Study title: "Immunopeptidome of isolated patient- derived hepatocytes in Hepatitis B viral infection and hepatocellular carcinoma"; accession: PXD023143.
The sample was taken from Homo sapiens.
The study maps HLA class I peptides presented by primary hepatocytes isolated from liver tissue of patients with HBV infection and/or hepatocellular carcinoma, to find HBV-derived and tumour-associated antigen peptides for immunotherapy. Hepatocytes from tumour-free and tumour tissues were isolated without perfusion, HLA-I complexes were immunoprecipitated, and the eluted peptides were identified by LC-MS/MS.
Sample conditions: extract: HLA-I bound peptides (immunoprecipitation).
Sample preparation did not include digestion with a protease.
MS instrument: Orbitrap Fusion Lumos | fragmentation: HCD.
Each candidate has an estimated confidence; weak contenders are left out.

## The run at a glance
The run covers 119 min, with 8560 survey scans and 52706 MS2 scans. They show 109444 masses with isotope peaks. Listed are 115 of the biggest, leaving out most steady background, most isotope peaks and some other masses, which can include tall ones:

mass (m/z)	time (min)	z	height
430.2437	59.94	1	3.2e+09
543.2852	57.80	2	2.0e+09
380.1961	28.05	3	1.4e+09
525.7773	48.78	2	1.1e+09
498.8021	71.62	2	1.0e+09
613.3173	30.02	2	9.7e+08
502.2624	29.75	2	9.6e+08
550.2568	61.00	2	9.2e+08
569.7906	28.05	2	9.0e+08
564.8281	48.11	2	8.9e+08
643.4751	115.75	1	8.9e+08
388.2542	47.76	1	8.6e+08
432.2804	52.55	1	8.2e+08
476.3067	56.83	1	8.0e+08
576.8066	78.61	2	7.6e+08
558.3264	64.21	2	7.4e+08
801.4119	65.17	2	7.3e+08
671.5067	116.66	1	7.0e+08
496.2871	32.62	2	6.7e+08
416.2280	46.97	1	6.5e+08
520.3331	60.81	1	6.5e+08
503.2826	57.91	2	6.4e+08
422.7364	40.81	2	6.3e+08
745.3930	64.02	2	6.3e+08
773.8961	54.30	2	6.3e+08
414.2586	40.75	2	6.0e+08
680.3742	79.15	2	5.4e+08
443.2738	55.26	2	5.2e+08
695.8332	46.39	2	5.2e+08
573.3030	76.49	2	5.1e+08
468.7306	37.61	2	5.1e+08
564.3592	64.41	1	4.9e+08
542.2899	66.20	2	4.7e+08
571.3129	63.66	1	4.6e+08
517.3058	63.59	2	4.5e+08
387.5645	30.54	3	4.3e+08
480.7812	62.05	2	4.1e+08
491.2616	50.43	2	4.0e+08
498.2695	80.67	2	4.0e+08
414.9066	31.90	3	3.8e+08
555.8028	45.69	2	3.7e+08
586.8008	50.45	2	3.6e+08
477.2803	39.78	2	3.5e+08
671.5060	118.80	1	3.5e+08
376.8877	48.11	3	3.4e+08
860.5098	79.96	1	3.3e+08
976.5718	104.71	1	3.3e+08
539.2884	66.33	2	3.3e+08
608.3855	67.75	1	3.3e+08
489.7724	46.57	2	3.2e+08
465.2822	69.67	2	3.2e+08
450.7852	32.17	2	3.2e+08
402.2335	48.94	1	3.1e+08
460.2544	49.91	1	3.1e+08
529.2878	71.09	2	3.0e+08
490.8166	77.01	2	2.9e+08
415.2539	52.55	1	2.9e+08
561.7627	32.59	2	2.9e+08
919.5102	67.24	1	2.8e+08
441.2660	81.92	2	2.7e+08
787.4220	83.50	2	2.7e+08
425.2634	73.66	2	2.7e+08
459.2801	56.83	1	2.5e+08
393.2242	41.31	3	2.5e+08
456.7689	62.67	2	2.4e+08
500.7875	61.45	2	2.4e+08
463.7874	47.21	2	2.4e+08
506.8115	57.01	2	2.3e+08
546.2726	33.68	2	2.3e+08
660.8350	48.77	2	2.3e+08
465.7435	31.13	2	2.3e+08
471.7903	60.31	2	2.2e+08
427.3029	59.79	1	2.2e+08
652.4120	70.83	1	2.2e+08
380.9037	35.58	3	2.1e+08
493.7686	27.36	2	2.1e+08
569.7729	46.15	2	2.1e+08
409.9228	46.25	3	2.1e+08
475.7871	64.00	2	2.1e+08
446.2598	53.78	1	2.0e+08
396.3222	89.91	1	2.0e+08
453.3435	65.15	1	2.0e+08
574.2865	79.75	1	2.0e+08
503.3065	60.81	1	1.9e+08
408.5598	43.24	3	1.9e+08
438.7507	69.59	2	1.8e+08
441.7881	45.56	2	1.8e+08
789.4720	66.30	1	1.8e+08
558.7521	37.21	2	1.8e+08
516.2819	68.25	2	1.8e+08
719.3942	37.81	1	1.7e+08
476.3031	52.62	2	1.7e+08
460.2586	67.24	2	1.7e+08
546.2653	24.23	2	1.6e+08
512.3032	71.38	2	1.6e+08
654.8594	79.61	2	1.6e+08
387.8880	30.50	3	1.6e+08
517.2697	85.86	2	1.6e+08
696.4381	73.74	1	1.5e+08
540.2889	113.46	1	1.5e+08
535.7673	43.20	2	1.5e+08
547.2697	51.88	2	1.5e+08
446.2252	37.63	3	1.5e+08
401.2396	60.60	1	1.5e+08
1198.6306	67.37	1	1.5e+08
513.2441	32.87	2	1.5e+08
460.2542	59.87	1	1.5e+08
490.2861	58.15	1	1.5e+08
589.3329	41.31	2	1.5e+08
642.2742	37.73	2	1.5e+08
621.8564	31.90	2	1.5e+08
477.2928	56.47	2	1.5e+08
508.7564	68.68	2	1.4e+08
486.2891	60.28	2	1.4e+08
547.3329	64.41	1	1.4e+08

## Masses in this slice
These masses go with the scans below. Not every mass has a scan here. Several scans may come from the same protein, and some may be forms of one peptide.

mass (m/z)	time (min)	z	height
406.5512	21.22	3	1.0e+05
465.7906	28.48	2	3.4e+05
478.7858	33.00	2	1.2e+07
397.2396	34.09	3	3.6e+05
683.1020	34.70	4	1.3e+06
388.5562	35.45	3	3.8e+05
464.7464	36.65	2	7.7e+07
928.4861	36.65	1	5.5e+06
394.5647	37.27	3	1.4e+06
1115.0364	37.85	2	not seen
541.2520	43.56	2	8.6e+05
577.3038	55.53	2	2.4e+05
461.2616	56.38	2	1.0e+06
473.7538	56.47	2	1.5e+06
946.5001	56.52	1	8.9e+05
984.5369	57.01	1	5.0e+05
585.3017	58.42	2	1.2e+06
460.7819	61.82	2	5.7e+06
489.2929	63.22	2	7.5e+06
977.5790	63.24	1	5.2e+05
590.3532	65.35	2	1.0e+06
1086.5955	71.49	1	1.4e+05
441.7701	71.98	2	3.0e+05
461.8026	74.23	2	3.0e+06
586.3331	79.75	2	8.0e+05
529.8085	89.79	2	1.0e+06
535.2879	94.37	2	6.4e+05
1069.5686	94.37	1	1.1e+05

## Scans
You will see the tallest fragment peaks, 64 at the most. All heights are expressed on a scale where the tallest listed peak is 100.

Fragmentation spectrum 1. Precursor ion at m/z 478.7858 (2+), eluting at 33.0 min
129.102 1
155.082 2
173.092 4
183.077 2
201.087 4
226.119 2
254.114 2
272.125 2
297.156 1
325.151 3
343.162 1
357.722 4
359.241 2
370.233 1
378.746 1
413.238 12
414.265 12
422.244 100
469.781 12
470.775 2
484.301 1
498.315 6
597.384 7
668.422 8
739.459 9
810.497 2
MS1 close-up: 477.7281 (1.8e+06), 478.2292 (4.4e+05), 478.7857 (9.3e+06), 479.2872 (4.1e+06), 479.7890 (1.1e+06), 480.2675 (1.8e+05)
What each peak is: 173.09 = a2; 183.08 = b2-H2O; 201.09 = b2; 254.11 = b3-H2O; 272.13 = b3; 325.15 = b4-H2O; 343.16 = b4; 359.24 = y3; 370.23 = y7-NH3++; 378.75 = y7++; 413.24 = b8++; 414.27 = y8++; 469.78 = precursor-H2O++; 498.32 = y4-NH3; 597.38 = y5-NH3; 668.42 = y6-NH3; 739.46 = y7-NH3; 810.50 = y8-NH3
Possible identities:
  EAAAVRARL 99%
Protein: Neutral cholesterol ester hydrolase 1 (NCEH1, Q6PIU2)

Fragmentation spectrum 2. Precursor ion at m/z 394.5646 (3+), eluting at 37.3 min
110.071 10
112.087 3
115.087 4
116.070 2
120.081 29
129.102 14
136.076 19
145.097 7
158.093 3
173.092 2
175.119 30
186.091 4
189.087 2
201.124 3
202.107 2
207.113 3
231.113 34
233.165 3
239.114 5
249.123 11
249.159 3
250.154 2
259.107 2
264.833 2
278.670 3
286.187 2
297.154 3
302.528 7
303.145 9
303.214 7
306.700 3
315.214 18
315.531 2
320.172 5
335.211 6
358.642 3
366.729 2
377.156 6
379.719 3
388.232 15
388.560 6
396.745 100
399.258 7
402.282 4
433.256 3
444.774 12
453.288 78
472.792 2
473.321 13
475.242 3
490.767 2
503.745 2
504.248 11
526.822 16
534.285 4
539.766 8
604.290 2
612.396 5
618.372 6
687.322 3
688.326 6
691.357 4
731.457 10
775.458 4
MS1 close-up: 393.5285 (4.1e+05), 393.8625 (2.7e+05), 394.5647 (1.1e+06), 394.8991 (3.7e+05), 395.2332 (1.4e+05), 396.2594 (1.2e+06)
What each peak is: 112.09 = immonium R-NH3; 120.08 = immonium F; 136.08 = immonium Y; 158.09 = y1-NH3; 175.12 = y1; 249.12 = a2; 259.11 = b2-H2O; 264.83 = y6+++; 286.19 = y2-NH3; 302.53 = y7+++; 303.21 = y2; 306.70 = y5-NH3++; 315.21 = y5++; 320.17 = internal YR; 388.23 = y6-NH3++; 388.56 = precursor-H2O+++; 396.75 = y6++; 402.28 = y3; 433.26 = internal LYR; 444.77 = y7-NH3++; 453.29 = y7++; 473.32 = y4; 526.82 = y8++; 612.40 = y5-NH3; 691.36 = b5-H2O; 775.46 = y6-NH3
Possible identities:
  EFLYRAVKR 99%
Protein: Mesoderm induction early response protein 2 (MIER2, Q8N344)

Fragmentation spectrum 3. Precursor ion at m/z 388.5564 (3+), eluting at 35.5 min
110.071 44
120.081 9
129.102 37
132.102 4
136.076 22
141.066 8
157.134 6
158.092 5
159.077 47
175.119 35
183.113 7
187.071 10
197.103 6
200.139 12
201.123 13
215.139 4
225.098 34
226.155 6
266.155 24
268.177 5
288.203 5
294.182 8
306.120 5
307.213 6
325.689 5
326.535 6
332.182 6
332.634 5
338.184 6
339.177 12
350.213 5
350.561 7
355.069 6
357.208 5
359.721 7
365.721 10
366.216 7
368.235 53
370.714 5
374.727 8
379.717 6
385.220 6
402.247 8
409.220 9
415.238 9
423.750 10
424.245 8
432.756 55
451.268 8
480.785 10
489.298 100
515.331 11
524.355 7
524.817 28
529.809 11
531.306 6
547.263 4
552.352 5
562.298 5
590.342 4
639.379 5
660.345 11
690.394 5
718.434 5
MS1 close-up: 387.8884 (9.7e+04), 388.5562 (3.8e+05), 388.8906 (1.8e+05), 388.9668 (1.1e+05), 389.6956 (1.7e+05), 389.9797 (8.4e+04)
What each peak is: 136.08 = immonium Y; 158.09 = y1-NH3; 159.08 = a2; 175.12 = y1; 187.07 = b2; 288.20 = y2; 326.54 = y7+++; 350.21 = y8+++; 359.72 = y5-NH3++; 368.24 = y5++; 423.75 = y6-H2O++; 424.25 = y6-NH3++; 432.76 = y6++; 451.27 = y3; 480.79 = y7-NH3++; 489.30 = y7++; 524.82 = y8++; 590.34 = y4-NH3; 718.43 = y5-NH3
Possible identities:
  DALEKRYLR 99%
Protein: HORMA domain-containing protein 2 (HORMAD2, Q8N7B1)

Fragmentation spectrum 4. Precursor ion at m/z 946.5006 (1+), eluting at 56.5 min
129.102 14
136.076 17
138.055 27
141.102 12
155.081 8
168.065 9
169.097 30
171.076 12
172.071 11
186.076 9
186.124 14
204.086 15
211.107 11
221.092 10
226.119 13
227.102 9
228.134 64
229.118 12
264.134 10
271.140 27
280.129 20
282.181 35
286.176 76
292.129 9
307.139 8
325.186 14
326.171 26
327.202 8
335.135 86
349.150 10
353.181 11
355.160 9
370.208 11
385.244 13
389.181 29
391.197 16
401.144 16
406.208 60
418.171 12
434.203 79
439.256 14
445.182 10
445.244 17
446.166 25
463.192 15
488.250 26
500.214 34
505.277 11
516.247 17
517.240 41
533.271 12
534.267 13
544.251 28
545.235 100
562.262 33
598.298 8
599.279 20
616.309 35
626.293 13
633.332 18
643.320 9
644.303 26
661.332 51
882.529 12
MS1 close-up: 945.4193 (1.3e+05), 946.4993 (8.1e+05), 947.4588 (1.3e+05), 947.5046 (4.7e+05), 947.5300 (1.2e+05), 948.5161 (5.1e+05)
What each peak is: 136.08 = immonium Y; 228.13 = b2; 271.14 = internal GNV; 286.18 = y3; 335.14 = internal YGN; 349.15 = internal QYG; 385.24 = y4; 391.20 = b3; 434.20 = internal YGNV; 463.19 = internal QYGN; 534.27 = a5; 544.25 = b5-H2O; 545.24 = b5-NH3; 562.26 = b5; 633.33 = a6; 643.32 = b6-H2O; 644.30 = b6-NH3; 661.33 = b6
Possible identities:
  VQYGNVPAV 99%
Protein: Zinc finger protein 462 (ZNF462, Q96JM2)

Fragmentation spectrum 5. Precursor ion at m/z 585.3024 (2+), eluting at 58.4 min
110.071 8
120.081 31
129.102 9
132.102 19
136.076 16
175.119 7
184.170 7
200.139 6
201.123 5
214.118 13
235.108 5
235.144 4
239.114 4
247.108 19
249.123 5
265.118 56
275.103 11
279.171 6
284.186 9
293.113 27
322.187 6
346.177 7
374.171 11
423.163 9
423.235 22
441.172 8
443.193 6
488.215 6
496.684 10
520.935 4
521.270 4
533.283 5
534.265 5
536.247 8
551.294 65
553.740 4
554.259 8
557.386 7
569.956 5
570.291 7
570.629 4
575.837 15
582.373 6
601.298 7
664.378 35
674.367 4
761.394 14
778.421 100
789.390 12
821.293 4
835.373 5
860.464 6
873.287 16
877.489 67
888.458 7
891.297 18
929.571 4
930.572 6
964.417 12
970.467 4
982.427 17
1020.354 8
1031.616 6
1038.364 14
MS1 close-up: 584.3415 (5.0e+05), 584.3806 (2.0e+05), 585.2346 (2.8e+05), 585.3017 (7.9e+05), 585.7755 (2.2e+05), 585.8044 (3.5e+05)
What each peak is: 120.08 = immonium F; 136.08 = immonium Y; 175.12 = y1; 214.12 = internal VN; 249.12 = internal TF; 265.12 = a2; 275.10 = b2-H2O; 293.11 = b2; 322.19 = y2; 374.17 = b3-H2O; 423.24 = y3; 488.22 = b4-H2O; 533.28 = y4-H2O; 534.27 = y4-NH3; 551.29 = y4; 601.30 = b5-H2O; 664.38 = y5; 761.39 = y6-NH3; 778.42 = y6; 860.46 = y7-NH3; 877.49 = y7
Possible identities:
  EYVNIQTFR 99%
Protein: Inositol polyphosphate 5-phosphatase OCRL (OCRL, Q01968)

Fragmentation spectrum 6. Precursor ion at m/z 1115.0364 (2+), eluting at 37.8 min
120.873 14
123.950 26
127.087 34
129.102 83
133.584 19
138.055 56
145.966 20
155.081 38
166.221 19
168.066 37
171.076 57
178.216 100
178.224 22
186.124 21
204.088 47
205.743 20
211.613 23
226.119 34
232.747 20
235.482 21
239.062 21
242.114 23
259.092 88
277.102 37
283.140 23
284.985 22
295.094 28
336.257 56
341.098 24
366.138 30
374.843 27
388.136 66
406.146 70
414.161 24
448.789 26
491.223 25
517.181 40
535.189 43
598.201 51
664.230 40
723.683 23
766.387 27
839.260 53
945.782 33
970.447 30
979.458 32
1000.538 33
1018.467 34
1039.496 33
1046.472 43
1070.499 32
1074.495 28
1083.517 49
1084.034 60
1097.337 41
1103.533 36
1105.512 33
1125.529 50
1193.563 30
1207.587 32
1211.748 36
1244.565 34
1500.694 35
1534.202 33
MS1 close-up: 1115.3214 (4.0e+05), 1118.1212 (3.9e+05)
What each peak is: none made
Possible identities: unidentified

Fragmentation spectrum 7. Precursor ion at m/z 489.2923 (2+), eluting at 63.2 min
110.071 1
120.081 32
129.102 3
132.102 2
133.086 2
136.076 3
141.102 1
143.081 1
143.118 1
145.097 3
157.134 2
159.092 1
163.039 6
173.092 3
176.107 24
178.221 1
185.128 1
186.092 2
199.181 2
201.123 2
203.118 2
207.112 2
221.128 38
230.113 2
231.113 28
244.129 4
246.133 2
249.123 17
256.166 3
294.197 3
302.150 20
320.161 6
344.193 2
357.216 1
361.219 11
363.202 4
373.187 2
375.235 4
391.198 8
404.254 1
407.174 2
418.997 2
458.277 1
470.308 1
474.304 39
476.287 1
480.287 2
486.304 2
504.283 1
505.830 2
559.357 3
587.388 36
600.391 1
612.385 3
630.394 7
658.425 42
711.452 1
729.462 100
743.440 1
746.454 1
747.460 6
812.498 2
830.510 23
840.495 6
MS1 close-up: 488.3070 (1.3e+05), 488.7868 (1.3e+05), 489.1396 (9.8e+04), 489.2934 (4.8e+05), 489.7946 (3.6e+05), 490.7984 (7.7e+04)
What each peak is: 120.08 = immonium F; 143.08 = internal AA; 145.10 = internal TA-CO; 157.13 = internal AI-CO; 173.09 = internal TA; 185.13 = internal AI; 201.12 = internal IS; 221.13 = a2; 231.11 = b2-H2O; 244.13 = internal TAA; 249.12 = b2; 256.17 = internal AAI; 294.20 = y5++; 302.15 = b3-H2O; 320.16 = b3; 344.19 = y3-NH3; 357.22 = internal TAAI; 361.22 = y3; 363.20 = a4; 373.19 = b4-H2O; 391.20 = b4; 470.31 = internal IISR; 474.30 = y4; 476.29 = a5; 480.29 = precursor-H2O++; 504.28 = b5; 587.39 = y5; 658.43 = y6; 711.45 = y7-H2O; 729.46 = y7; 812.50 = y8-H2O; 830.51 = y8
Possible identities:
  FTAAIISRV 99%
Protein: Protein phosphatase methylesterase 1 (PPME1, Q9Y570)

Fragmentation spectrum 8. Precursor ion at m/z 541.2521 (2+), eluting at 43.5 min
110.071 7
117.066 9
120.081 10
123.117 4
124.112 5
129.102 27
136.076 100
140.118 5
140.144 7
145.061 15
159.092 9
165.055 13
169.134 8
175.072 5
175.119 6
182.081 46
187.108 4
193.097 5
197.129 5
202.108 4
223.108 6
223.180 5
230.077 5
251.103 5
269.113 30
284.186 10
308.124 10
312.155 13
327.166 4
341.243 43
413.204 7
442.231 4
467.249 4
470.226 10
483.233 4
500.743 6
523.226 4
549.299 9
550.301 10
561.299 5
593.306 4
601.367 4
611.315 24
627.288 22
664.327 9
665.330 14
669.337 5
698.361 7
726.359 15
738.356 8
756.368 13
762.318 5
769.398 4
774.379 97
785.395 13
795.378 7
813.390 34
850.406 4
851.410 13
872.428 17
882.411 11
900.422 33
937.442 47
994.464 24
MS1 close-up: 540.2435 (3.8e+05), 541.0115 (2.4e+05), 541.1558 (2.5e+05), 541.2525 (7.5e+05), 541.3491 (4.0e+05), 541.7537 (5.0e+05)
What each peak is: 117.07 = a2; 136.08 = immonium Y; 145.06 = b2; 175.07 = internal SS; 182.08 = y1; 187.11 = internal VS; 251.10 = y2-H2O; 269.11 = y2; 308.12 = b3; 483.23 = internal YYR; 593.31 = y5-H2O; 611.32 = y5; 627.29 = b5; 698.36 = a6; 726.36 = b6; 756.37 = y6-H2O; 774.38 = y6; 785.40 = a7; 795.38 = b7-H2O; 813.39 = b7; 872.43 = a8; 882.41 = b8-H2O; 900.42 = b8; 937.44 = y7; 994.46 = y8
Possible identities:
  SGYYRVSSY 99%
Protein: Broad substrate specificity ATP-binding cassette transporter ABCG2 (ABCG2, Q9UNQ0)

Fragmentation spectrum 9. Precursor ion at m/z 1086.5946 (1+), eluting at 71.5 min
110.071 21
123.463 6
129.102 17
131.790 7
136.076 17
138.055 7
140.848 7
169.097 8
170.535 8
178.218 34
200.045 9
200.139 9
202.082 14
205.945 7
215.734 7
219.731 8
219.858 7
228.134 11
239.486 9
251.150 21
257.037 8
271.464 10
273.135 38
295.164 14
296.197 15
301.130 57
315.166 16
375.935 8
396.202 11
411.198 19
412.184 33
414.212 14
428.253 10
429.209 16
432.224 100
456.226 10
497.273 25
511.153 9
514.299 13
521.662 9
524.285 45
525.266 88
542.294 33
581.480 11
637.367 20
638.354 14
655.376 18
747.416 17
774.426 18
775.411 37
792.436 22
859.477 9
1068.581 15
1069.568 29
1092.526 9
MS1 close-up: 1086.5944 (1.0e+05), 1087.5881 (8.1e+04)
What each peak is: 110.07 = immonium H; 136.08 = immonium Y; 200.14 = a2; 202.08 = internal SN; 228.13 = b2; 251.15 = internal IH; 273.14 = internal HY-CO; 295.16 = y2; 301.13 = internal HY; 315.17 = b3; 411.20 = b4-H2O; 412.18 = b4-NH3; 414.21 = y3-H2O; 428.25 = internal SNLI; 429.21 = b4; 432.22 = y3; 514.30 = a5; 524.29 = b5-H2O; 525.27 = b5-NH3; 542.29 = b5; 637.37 = b6-H2O; 638.35 = b6-NH3; 655.38 = b6; 774.43 = b7-H2O; 775.41 = b7-NH3; 792.44 = b7; 1068.58 = precursor-H2O; 1069.57 = precursor-NH3
Possible identities:
  QVSNLIHYL 99%
Protein: Neutral cholesterol ester hydrolase 1 (NCEH1, Q6PIU2)

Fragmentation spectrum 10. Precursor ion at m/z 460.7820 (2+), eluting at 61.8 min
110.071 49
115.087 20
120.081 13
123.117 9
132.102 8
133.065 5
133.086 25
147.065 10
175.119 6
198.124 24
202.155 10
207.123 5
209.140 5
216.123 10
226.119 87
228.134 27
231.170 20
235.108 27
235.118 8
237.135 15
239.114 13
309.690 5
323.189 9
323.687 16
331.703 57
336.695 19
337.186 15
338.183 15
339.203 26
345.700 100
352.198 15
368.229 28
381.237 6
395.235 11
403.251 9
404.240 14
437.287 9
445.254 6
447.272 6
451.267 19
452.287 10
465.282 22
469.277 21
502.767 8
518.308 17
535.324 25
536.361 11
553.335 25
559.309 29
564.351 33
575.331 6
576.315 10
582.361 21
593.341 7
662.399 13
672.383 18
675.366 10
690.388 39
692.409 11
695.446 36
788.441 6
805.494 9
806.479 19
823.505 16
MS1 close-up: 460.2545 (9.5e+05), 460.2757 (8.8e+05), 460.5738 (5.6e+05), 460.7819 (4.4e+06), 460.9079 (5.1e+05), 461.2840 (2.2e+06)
What each peak is: 110.07 = immonium H; 132.10 = y1; 198.12 = a2; 209.14 = internal HV-CO; 226.12 = b2; 231.17 = y2; 237.14 = internal HV; 239.11 = internal TH; 336.70 = b6-H2O++; 337.19 = b6-NH3++; 338.18 = internal THV; 339.20 = b3; 345.70 = b6++; 352.20 = internal LTH; 368.23 = y3; 395.24 = b7++; 403.25 = y7-H2O++; 451.27 = y4-H2O; 452.29 = b4; 465.28 = internal ILTH; 469.28 = y4; 535.32 = b5-H2O; 553.34 = b5; 564.35 = y5-H2O; 582.36 = y5; 662.40 = a6; 672.38 = b6-H2O; 690.39 = b6; 695.45 = y6; 805.49 = y7-H2O; 806.48 = y7-NH3; 823.51 = y7
Possible identities:
  PQILTHVI 99%
Protein: Polyhomeotic-like protein 2 (PHC2, Q8IXK0) (or a close relative)

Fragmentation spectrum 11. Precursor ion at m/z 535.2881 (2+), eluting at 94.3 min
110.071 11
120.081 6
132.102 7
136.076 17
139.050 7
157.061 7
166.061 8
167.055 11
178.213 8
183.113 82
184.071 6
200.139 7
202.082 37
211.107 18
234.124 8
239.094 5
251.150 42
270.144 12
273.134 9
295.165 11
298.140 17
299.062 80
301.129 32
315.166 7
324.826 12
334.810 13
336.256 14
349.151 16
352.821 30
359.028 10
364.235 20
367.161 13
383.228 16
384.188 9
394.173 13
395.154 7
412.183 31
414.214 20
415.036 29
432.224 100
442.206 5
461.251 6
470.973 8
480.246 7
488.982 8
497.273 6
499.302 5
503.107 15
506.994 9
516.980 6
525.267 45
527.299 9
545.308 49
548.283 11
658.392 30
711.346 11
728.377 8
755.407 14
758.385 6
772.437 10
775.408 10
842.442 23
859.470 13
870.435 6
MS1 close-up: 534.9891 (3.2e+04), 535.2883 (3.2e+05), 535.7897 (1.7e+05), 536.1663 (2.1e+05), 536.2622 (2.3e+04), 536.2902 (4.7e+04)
Relative to scan 9, this peptide measures about 17.03 Da lighter. Recurring here: that scan's y2 and y3. Shifted by that mass: that scan's b2 to 211.11, b3 to 298.14, b4 to 412.18, b5 to 525.27, b7 to 775.41.
What each peak is: 110.07 = immonium H; 132.10 = y1; 136.08 = immonium Y; 183.11 = a2; 184.07 = internal SN-H2O; 202.08 = internal SN; 211.11 = b2; 251.15 = internal IH; 270.14 = a3; 273.13 = internal HY-CO; 295.17 = y2; 298.14 = b3; 301.13 = internal HY; 315.17 = internal SNL; 364.24 = internal LIH; 384.19 = a4; 394.17 = b4-H2O; 395.15 = b4-NH3; 412.18 = b4; 414.21 = y3-H2O; 432.22 = y3; 497.27 = a5; 525.27 = b5; 527.30 = y4-H2O; 545.31 = y4; 658.39 = y5; 755.41 = y6-NH3; 758.39 = b7-NH3; 772.44 = y6; 775.41 = b7; 842.44 = y7-NH3; 859.47 = y7
Possible identities:
  (pyro)-QVSNLIHYL 99%
Protein: Neutral cholesterol ester hydrolase 1 (NCEH1, Q6PIU2)

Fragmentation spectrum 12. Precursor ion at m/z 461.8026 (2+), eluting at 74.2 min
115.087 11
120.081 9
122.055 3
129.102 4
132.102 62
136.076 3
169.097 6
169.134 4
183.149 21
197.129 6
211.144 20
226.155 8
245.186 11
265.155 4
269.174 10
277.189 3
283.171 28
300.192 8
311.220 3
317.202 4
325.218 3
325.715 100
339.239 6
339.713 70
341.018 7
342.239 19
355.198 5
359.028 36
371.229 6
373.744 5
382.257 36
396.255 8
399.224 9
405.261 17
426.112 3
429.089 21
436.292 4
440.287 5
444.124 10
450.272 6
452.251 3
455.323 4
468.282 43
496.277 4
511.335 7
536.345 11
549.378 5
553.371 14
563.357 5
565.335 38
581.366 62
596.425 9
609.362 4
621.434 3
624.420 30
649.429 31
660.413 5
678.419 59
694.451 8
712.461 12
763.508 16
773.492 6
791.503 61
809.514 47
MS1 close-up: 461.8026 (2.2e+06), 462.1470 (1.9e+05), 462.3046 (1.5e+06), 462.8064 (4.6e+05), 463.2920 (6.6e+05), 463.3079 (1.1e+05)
What each peak is: 132.10 = y1; 183.15 = a2; 211.14 = b2; 226.16 = internal PK; 245.19 = y2; 339.24 = b3; 339.71 = b6++; 342.24 = y3; 355.20 = internal PKE; 371.23 = internal KEL; 396.26 = b7++; 405.26 = y7++; 440.29 = a4; 450.27 = b4-H2O; 455.32 = y4; 468.28 = b4; 553.37 = a5; 563.36 = b5-H2O; 565.34 = internal PKELP; 581.37 = b5; 660.41 = b6-H2O; 678.42 = b6; 694.45 = y6-H2O; 712.46 = y6; 763.51 = a7; 773.49 = b7-H2O; 791.50 = b7; 809.51 = y7
Possible identities:
  LPKELPLI 99%
Protein: Mesoderm induction early response protein 2 (MIER2, Q8N344)

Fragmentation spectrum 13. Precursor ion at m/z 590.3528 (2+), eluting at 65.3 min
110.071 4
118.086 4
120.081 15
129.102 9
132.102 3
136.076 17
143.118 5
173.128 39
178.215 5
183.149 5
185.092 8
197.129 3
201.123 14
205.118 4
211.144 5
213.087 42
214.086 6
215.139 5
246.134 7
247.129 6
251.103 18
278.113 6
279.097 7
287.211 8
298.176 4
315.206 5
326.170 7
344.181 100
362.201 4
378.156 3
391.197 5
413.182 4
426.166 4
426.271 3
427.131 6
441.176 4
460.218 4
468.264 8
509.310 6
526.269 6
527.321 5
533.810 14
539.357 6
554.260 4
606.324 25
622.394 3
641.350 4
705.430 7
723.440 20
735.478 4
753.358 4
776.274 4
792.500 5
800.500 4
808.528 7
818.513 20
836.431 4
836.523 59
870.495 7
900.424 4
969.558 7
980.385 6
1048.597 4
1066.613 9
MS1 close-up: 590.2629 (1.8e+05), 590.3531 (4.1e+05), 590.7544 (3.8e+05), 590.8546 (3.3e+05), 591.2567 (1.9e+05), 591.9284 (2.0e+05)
What each peak is: 132.10 = y1; 183.15 = a2; 211.14 = b2; 247.13 = y2; 298.18 = internal PTV; 326.17 = y3-H2O; 344.18 = y3; 426.27 = internal PVKT; 533.81 = y10++; 539.36 = b5; 641.35 = y6; 808.53 = a8; 818.51 = b8-H2O; 836.52 = b8; 870.50 = y8; 969.56 = y9; 1048.60 = b10; 1066.61 = y10
Possible identities:
  IPVKTPTVPDL 99%
Protein: Protein MTSS 1 (MTSS1, O43312)

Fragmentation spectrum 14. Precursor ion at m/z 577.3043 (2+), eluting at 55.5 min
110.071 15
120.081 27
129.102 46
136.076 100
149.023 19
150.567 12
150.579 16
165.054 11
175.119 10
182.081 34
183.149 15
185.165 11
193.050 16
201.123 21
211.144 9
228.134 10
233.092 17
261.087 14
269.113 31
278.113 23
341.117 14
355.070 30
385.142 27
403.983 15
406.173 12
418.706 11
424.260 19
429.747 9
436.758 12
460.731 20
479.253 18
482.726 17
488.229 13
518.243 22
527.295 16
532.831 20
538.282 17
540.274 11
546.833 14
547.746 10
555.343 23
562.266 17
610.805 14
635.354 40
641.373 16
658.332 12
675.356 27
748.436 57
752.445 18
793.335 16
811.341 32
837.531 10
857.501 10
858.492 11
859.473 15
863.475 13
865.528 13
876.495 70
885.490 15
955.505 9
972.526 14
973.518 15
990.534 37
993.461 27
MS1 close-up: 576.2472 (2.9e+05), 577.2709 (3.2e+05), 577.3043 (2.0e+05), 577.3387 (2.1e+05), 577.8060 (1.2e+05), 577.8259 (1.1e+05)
What each peak is: 136.08 = immonium Y; 182.08 = y1; 183.15 = internal PL-CO; 201.12 = internal LS; 211.14 = internal PL; 261.09 = b2-NH3; 269.11 = y2; 278.11 = b2; 406.17 = b3; 429.75 = y7-H2O++; 479.25 = y4; 635.35 = y5; 658.33 = b5-NH3; 675.36 = b5; 748.44 = y6; 857.50 = a7; 858.49 = y7-H2O; 859.47 = y7-NH3; 876.50 = y7; 885.49 = b7; 955.51 = b8-NH3; 972.53 = b8; 973.52 = y8-NH3; 990.53 = y8
Possible identities:
  YNQLRPLSY 99%
Protein: Rho-related GTP-binding protein RhoJ (RHOJ, Q9H4E5)

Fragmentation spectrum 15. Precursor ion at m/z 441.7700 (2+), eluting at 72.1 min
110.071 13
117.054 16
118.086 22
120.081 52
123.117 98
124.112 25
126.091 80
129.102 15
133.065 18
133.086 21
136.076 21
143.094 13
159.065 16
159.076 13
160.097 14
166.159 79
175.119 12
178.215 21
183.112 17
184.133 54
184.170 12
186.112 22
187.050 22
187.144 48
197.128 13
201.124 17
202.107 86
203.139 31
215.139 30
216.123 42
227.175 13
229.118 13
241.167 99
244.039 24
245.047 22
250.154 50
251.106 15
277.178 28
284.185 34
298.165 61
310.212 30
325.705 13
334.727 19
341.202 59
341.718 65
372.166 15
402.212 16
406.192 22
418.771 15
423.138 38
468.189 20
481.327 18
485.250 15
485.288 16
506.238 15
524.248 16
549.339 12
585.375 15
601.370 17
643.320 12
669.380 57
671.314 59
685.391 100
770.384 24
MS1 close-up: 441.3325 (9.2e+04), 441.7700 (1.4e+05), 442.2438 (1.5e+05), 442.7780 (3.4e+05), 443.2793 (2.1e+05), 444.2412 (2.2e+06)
What each peak is: none made
Possible identities: no confident match

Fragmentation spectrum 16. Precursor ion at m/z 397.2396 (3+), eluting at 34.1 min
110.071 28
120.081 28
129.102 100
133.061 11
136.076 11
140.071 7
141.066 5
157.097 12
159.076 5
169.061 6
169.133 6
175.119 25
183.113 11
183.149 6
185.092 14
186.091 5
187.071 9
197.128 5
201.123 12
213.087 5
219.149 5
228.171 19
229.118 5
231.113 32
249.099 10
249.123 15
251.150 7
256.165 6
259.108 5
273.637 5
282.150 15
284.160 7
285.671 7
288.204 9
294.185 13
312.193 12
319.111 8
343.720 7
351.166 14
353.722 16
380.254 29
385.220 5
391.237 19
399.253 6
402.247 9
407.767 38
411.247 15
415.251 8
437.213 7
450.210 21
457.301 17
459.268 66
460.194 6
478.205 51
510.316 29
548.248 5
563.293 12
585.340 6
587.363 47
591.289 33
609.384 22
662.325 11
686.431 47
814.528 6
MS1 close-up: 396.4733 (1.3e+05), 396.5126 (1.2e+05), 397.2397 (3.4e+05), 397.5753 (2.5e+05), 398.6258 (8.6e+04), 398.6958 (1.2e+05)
What each peak is: 120.08 = immonium F; 175.12 = y1; 249.12 = a2; 259.11 = b2-H2O; 285.67 = y5-NH3++; 288.20 = y2; 294.19 = y5++; 343.72 = y6++; 385.22 = y3-NH3; 391.24 = precursor-H2O+++; 399.25 = y7-NH3++; 402.25 = y3; 407.77 = y7++; 457.30 = y8++; 459.27 = y4; 585.34 = b5-H2O; 587.36 = y5; 686.43 = y6; 814.53 = y7
Possible identities:
  EFVKVKGNLR 99%
Protein: Protein FAM107B (FAM107B, Q9H098)

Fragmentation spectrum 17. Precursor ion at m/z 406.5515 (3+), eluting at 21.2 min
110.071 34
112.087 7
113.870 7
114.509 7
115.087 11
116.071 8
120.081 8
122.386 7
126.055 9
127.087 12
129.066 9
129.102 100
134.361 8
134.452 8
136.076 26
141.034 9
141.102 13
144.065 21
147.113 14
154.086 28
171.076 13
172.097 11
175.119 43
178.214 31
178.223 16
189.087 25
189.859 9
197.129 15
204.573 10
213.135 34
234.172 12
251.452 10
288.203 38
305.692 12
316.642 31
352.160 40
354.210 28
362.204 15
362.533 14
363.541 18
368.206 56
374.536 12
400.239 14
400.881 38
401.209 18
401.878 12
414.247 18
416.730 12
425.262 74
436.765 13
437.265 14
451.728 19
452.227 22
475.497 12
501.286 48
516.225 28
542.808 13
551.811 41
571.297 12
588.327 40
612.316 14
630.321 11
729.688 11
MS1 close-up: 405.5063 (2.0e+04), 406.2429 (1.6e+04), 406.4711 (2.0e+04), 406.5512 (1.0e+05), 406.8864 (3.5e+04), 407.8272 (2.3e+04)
What each peak is: 110.07 = immonium H; 112.09 = immonium R-NH3; 136.08 = immonium Y; 175.12 = y1; 189.09 = a2; 213.14 = y3++; 288.20 = y2; 368.21 = y8+++; 414.25 = internal ERK; 425.26 = y3; 436.77 = y6++; 437.27 = y6++ M+1; 501.29 = y7++; 542.81 = y8-H2O++; 551.81 = y8++; 571.30 = y4-NH3; 588.33 = y4; 612.32 = b5-H2O; 630.32 = b5
Possible identities:
  DTERKYHLR 99%
Protein: Putative E3 ubiquitin-protein ligase UNKL (UNKL, Q9H9P5)

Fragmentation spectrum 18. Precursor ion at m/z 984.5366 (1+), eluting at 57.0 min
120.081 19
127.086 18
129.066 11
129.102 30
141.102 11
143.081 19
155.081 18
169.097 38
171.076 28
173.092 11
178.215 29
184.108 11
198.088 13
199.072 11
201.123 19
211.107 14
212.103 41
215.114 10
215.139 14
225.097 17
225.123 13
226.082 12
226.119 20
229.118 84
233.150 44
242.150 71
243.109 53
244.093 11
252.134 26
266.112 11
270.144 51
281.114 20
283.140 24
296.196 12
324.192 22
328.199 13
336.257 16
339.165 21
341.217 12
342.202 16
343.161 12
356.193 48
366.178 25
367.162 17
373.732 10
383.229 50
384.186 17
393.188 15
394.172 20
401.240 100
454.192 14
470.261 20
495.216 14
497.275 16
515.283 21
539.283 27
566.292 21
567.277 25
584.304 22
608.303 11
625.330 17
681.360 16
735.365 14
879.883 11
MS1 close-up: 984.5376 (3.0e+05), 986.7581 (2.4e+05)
What each peak is: 201.12 = a2; 215.14 = y2-H2O; 229.12 = b2; 233.15 = y2; 252.13 = internal PAT-H2O; 270.14 = internal PAT; 283.14 = internal NPA; 341.22 = internal VIQ; 342.20 = b3; 356.19 = internal IQN; 383.23 = y4-H2O; 384.19 = internal NPAT; 401.24 = y4; 470.26 = b4; 497.28 = y5-H2O; 515.28 = y5; 566.29 = b5-H2O; 567.28 = b5-NH3; 584.30 = b5; 625.33 = y6-H2O; 681.36 = b6; 735.37 = b7-NH3
Possible identities:
  EVIQNPATI 99%
Protein: E3 ubiquitin-protein ligase ARIH1 (ARIH1, Q9Y4X5)

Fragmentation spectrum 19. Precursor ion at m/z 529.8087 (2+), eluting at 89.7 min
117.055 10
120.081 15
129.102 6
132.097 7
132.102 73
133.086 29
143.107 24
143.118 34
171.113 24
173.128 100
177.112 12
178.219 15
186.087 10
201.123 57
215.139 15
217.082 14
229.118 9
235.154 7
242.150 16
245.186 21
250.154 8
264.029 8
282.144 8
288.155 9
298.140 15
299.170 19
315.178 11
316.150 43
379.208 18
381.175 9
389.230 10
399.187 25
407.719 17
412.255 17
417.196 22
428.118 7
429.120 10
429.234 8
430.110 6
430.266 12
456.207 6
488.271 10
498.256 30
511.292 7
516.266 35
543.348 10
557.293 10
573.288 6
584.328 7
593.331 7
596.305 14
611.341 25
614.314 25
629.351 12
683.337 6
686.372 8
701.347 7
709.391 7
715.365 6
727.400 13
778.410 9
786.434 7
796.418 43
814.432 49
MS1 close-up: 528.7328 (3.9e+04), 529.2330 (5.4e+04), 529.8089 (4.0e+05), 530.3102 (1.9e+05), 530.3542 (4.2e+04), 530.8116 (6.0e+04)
What each peak is: 132.10 = y1; 143.12 = internal GL-CO; 171.11 = internal GL; 173.13 = a2; 186.09 = internal QG; 201.12 = b2; 217.08 = internal SE; 229.12 = internal EV; 242.15 = internal IQ; 245.19 = y2; 288.16 = b3; 298.14 = internal VSE-H2O; 299.17 = internal IQG; 316.15 = internal VSE; 399.19 = b4-H2O; 412.26 = y4-H2O; 417.20 = b4; 429.23 = internal SEVI; 430.27 = y4; 488.27 = a5; 498.26 = b5-H2O; 516.27 = b5; 543.35 = y5; 611.34 = b6-H2O; 629.35 = b6; 786.43 = a8; 796.42 = b8-H2O; 814.43 = b8
Possible identities:
  TVSEVIQGLL 98%
Protein: Ras association domain-containing protein 5 (RASSF5, Q8WWW0)

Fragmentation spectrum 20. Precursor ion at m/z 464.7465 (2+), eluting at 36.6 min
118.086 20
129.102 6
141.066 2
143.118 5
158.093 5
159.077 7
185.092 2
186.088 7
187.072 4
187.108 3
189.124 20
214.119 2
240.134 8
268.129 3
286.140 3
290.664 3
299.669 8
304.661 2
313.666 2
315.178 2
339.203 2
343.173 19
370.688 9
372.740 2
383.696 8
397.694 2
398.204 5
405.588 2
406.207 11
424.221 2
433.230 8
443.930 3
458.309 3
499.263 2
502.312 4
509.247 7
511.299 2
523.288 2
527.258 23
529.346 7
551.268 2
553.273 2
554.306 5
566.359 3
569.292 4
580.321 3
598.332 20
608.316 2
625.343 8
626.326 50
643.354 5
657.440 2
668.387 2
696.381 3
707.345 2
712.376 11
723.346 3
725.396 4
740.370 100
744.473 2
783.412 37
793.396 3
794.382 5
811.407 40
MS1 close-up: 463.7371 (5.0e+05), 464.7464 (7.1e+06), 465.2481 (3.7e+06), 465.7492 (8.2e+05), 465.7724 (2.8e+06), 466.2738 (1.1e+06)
What each peak is: 118.09 = y1; 158.09 = internal NA-CO; 159.08 = a2; 185.09 = internal PS; 186.09 = internal NA; 187.07 = b2; 187.11 = internal SV; 189.12 = y2; 214.12 = internal VN; 286.14 = y3-NH3; 304.66 = b6-H2O++; 313.67 = b6++; 315.18 = a3; 343.17 = b3; 370.69 = b7++; 397.69 = b8-NH3++; 398.20 = internal PSVN; 406.21 = b8++; 499.26 = a5; 509.25 = b5-H2O; 527.26 = b5; 569.29 = y6-NH3; 598.33 = a6; 608.32 = b6-H2O; 626.33 = b6; 712.38 = a7; 723.35 = b7-NH3; 725.40 = y7-NH3; 740.37 = b7; 783.41 = a8; 793.40 = b8-H2O; 794.38 = b8-NH3; 811.41 = b8
Possible identities:
  DARPSVNAV 99%
Protein: Myotubularin (MTM1, Q13496) (or a close relative)

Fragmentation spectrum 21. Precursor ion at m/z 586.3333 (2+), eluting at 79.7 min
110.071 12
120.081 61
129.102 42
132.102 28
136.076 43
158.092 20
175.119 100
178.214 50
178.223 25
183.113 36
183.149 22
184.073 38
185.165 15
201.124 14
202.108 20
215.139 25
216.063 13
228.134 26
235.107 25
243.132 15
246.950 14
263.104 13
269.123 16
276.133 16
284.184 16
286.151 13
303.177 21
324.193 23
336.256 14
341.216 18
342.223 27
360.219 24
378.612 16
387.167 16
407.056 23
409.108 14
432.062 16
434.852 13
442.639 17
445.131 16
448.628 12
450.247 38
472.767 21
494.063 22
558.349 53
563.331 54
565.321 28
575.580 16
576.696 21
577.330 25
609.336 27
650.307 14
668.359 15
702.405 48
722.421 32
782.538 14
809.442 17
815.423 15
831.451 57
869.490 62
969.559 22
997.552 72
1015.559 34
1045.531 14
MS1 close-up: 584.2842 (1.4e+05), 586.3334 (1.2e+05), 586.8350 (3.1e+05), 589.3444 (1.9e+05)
What each peak is: 120.08 = immonium F; 158.09 = y1-NH3; 175.12 = y1; 183.11 = a2; 215.14 = internal LE-CO; 243.13 = internal LE; 276.13 = internal FQ; 286.15 = y2-NH3; 303.18 = y2; 324.19 = b3; 360.22 = y5++; 450.25 = y3; 472.77 = y7-NH3++; 563.33 = y4; 577.33 = precursor-H2O++; 609.34 = b5; 702.41 = y5-NH3; 722.42 = b6; 831.45 = y6-NH3; 869.49 = b7; 969.56 = a8; 997.55 = b8
Possible identities:
  (pyro)-QVLERLFQR 99%
Protein: BTB/POZ domain-containing protein KCTD15 (KCTD15, Q96SI1)

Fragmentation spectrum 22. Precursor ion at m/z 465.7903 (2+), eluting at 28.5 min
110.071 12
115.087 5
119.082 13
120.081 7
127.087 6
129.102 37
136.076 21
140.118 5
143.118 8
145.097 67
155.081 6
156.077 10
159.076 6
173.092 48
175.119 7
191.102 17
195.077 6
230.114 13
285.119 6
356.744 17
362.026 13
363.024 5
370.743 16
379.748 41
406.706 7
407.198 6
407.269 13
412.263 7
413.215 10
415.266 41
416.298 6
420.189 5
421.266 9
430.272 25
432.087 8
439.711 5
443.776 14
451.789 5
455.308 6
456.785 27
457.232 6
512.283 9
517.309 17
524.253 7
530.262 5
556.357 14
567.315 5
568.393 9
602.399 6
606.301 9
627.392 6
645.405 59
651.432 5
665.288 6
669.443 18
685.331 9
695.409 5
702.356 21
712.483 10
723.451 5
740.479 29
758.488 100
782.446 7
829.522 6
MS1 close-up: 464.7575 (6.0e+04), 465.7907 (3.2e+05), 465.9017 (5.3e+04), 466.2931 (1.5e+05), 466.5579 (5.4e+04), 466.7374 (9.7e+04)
What each peak is: 145.10 = a2; 155.08 = b2-H2O; 173.09 = b2; 191.10 = y2; 370.74 = b7++; 379.75 = y7++; 412.26 = b8-H2O++; 415.27 = y8++; 421.27 = b8++; 455.31 = internal LKRG; 456.79 = precursor-H2O++; 517.31 = y5; 627.39 = b6; 645.41 = y6; 712.48 = a7; 723.45 = b7-NH3; 740.48 = b7; 758.49 = y7; 829.52 = y8
Possible identities:
  TALKRGLTA 98%
Protein: Rho family-interacting cell polarization regulator 1 (RIPOR1, Q6ZS17)

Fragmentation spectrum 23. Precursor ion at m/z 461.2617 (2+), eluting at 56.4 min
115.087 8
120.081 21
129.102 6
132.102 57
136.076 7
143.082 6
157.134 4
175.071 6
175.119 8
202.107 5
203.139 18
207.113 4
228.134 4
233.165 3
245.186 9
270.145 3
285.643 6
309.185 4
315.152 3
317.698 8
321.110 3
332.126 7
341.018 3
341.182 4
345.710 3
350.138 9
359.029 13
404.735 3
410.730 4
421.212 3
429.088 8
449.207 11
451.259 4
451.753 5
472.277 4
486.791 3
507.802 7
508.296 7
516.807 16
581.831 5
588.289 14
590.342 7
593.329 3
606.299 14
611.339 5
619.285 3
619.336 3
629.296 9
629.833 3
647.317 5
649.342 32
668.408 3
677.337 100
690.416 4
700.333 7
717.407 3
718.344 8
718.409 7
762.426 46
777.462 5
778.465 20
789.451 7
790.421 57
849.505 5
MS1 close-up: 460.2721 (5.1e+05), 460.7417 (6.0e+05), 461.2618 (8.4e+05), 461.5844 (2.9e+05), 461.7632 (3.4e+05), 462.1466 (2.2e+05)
What each peak is: 120.08 = immonium F; 132.10 = y1; 175.07 = internal SS; 245.19 = y2; 472.28 = y5-H2O; 588.29 = b5-H2O; 606.30 = b5; 649.34 = a6; 677.34 = b6; 762.43 = a7; 790.42 = b7
Possible identities:
  RQFSSALI 65%
Protein: Protein MTSS 1 (MTSS1, O43312), if the peptide is right

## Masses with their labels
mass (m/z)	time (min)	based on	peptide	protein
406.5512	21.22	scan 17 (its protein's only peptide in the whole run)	DTERKYHLR	UNKL (rests on one peptide)
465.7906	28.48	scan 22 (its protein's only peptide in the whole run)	TALKRGLTA	RIPOR1 (rests on one peptide)
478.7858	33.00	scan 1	EAAAVRARL	NCEH1
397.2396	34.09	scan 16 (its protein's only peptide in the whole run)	EFVKVKGNLR	FAM107B (rests on one peptide)
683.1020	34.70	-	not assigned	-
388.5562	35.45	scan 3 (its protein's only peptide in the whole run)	DALEKRYLR	HORMAD2 (rests on one peptide)
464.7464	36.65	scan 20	DARPSVNAV	MTM1 (or a close relative)
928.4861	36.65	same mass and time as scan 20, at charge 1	DARPSVNAV	MTM1 (or a close relative)
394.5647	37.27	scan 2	EFLYRAVKR	MIER2
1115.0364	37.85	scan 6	not assigned	-
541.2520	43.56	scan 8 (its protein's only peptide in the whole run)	SGYYRVSSY	ABCG2 (rests on one peptide)
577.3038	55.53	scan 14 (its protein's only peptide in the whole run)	YNQLRPLSY	RHOJ (rests on one peptide)
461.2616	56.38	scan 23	RQFSSALI (uncertain)	MTSS1, if the peptide is right
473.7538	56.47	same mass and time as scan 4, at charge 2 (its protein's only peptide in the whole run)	VQYGNVPAV	ZNF462 (rests on one peptide)
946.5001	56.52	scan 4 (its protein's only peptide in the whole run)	VQYGNVPAV	ZNF462 (rests on one peptide)
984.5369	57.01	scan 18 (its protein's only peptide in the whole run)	EVIQNPATI	ARIH1 (rests on one peptide)
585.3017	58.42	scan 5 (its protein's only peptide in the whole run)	EYVNIQTFR	OCRL (rests on one peptide)
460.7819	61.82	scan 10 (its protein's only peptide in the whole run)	PQILTHVI	PHC2 (or a close relative) (rests on one peptide)
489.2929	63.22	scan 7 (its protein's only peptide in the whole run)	FTAAIISRV	PPME1 (rests on one peptide)
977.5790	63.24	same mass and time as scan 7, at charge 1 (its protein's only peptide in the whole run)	FTAAIISRV	PPME1 (rests on one peptide)
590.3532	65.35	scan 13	IPVKTPTVPDL	MTSS1
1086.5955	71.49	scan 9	QVSNLIHYL	NCEH1
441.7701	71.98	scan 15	not assigned	-
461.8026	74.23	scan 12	LPKELPLI	MIER2
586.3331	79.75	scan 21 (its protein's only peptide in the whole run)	(pyro)-QVLERLFQR	KCTD15 (rests on one peptide)
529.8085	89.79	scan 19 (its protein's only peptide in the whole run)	TVSEVIQGLL	RASSF5 (rests on one peptide)
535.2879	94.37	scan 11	(pyro)-QVSNLIHYL	NCEH1
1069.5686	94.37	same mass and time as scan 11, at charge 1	(pyro)-QVSNLIHYL	NCEH1

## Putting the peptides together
- Scans 1, 9 and 11: 2 peptides of Neutral cholesterol ester hydrolase 1 (NCEH1, Q6PIU2). These scans cover residues 45-53 and 278-286 of its 408 residues.
- Scans 2 and 12: 2 peptides of Mesoderm induction early response protein 2 (MIER2, Q8N344). These scans cover residues 240-248 and 476-483 of its 545 residues.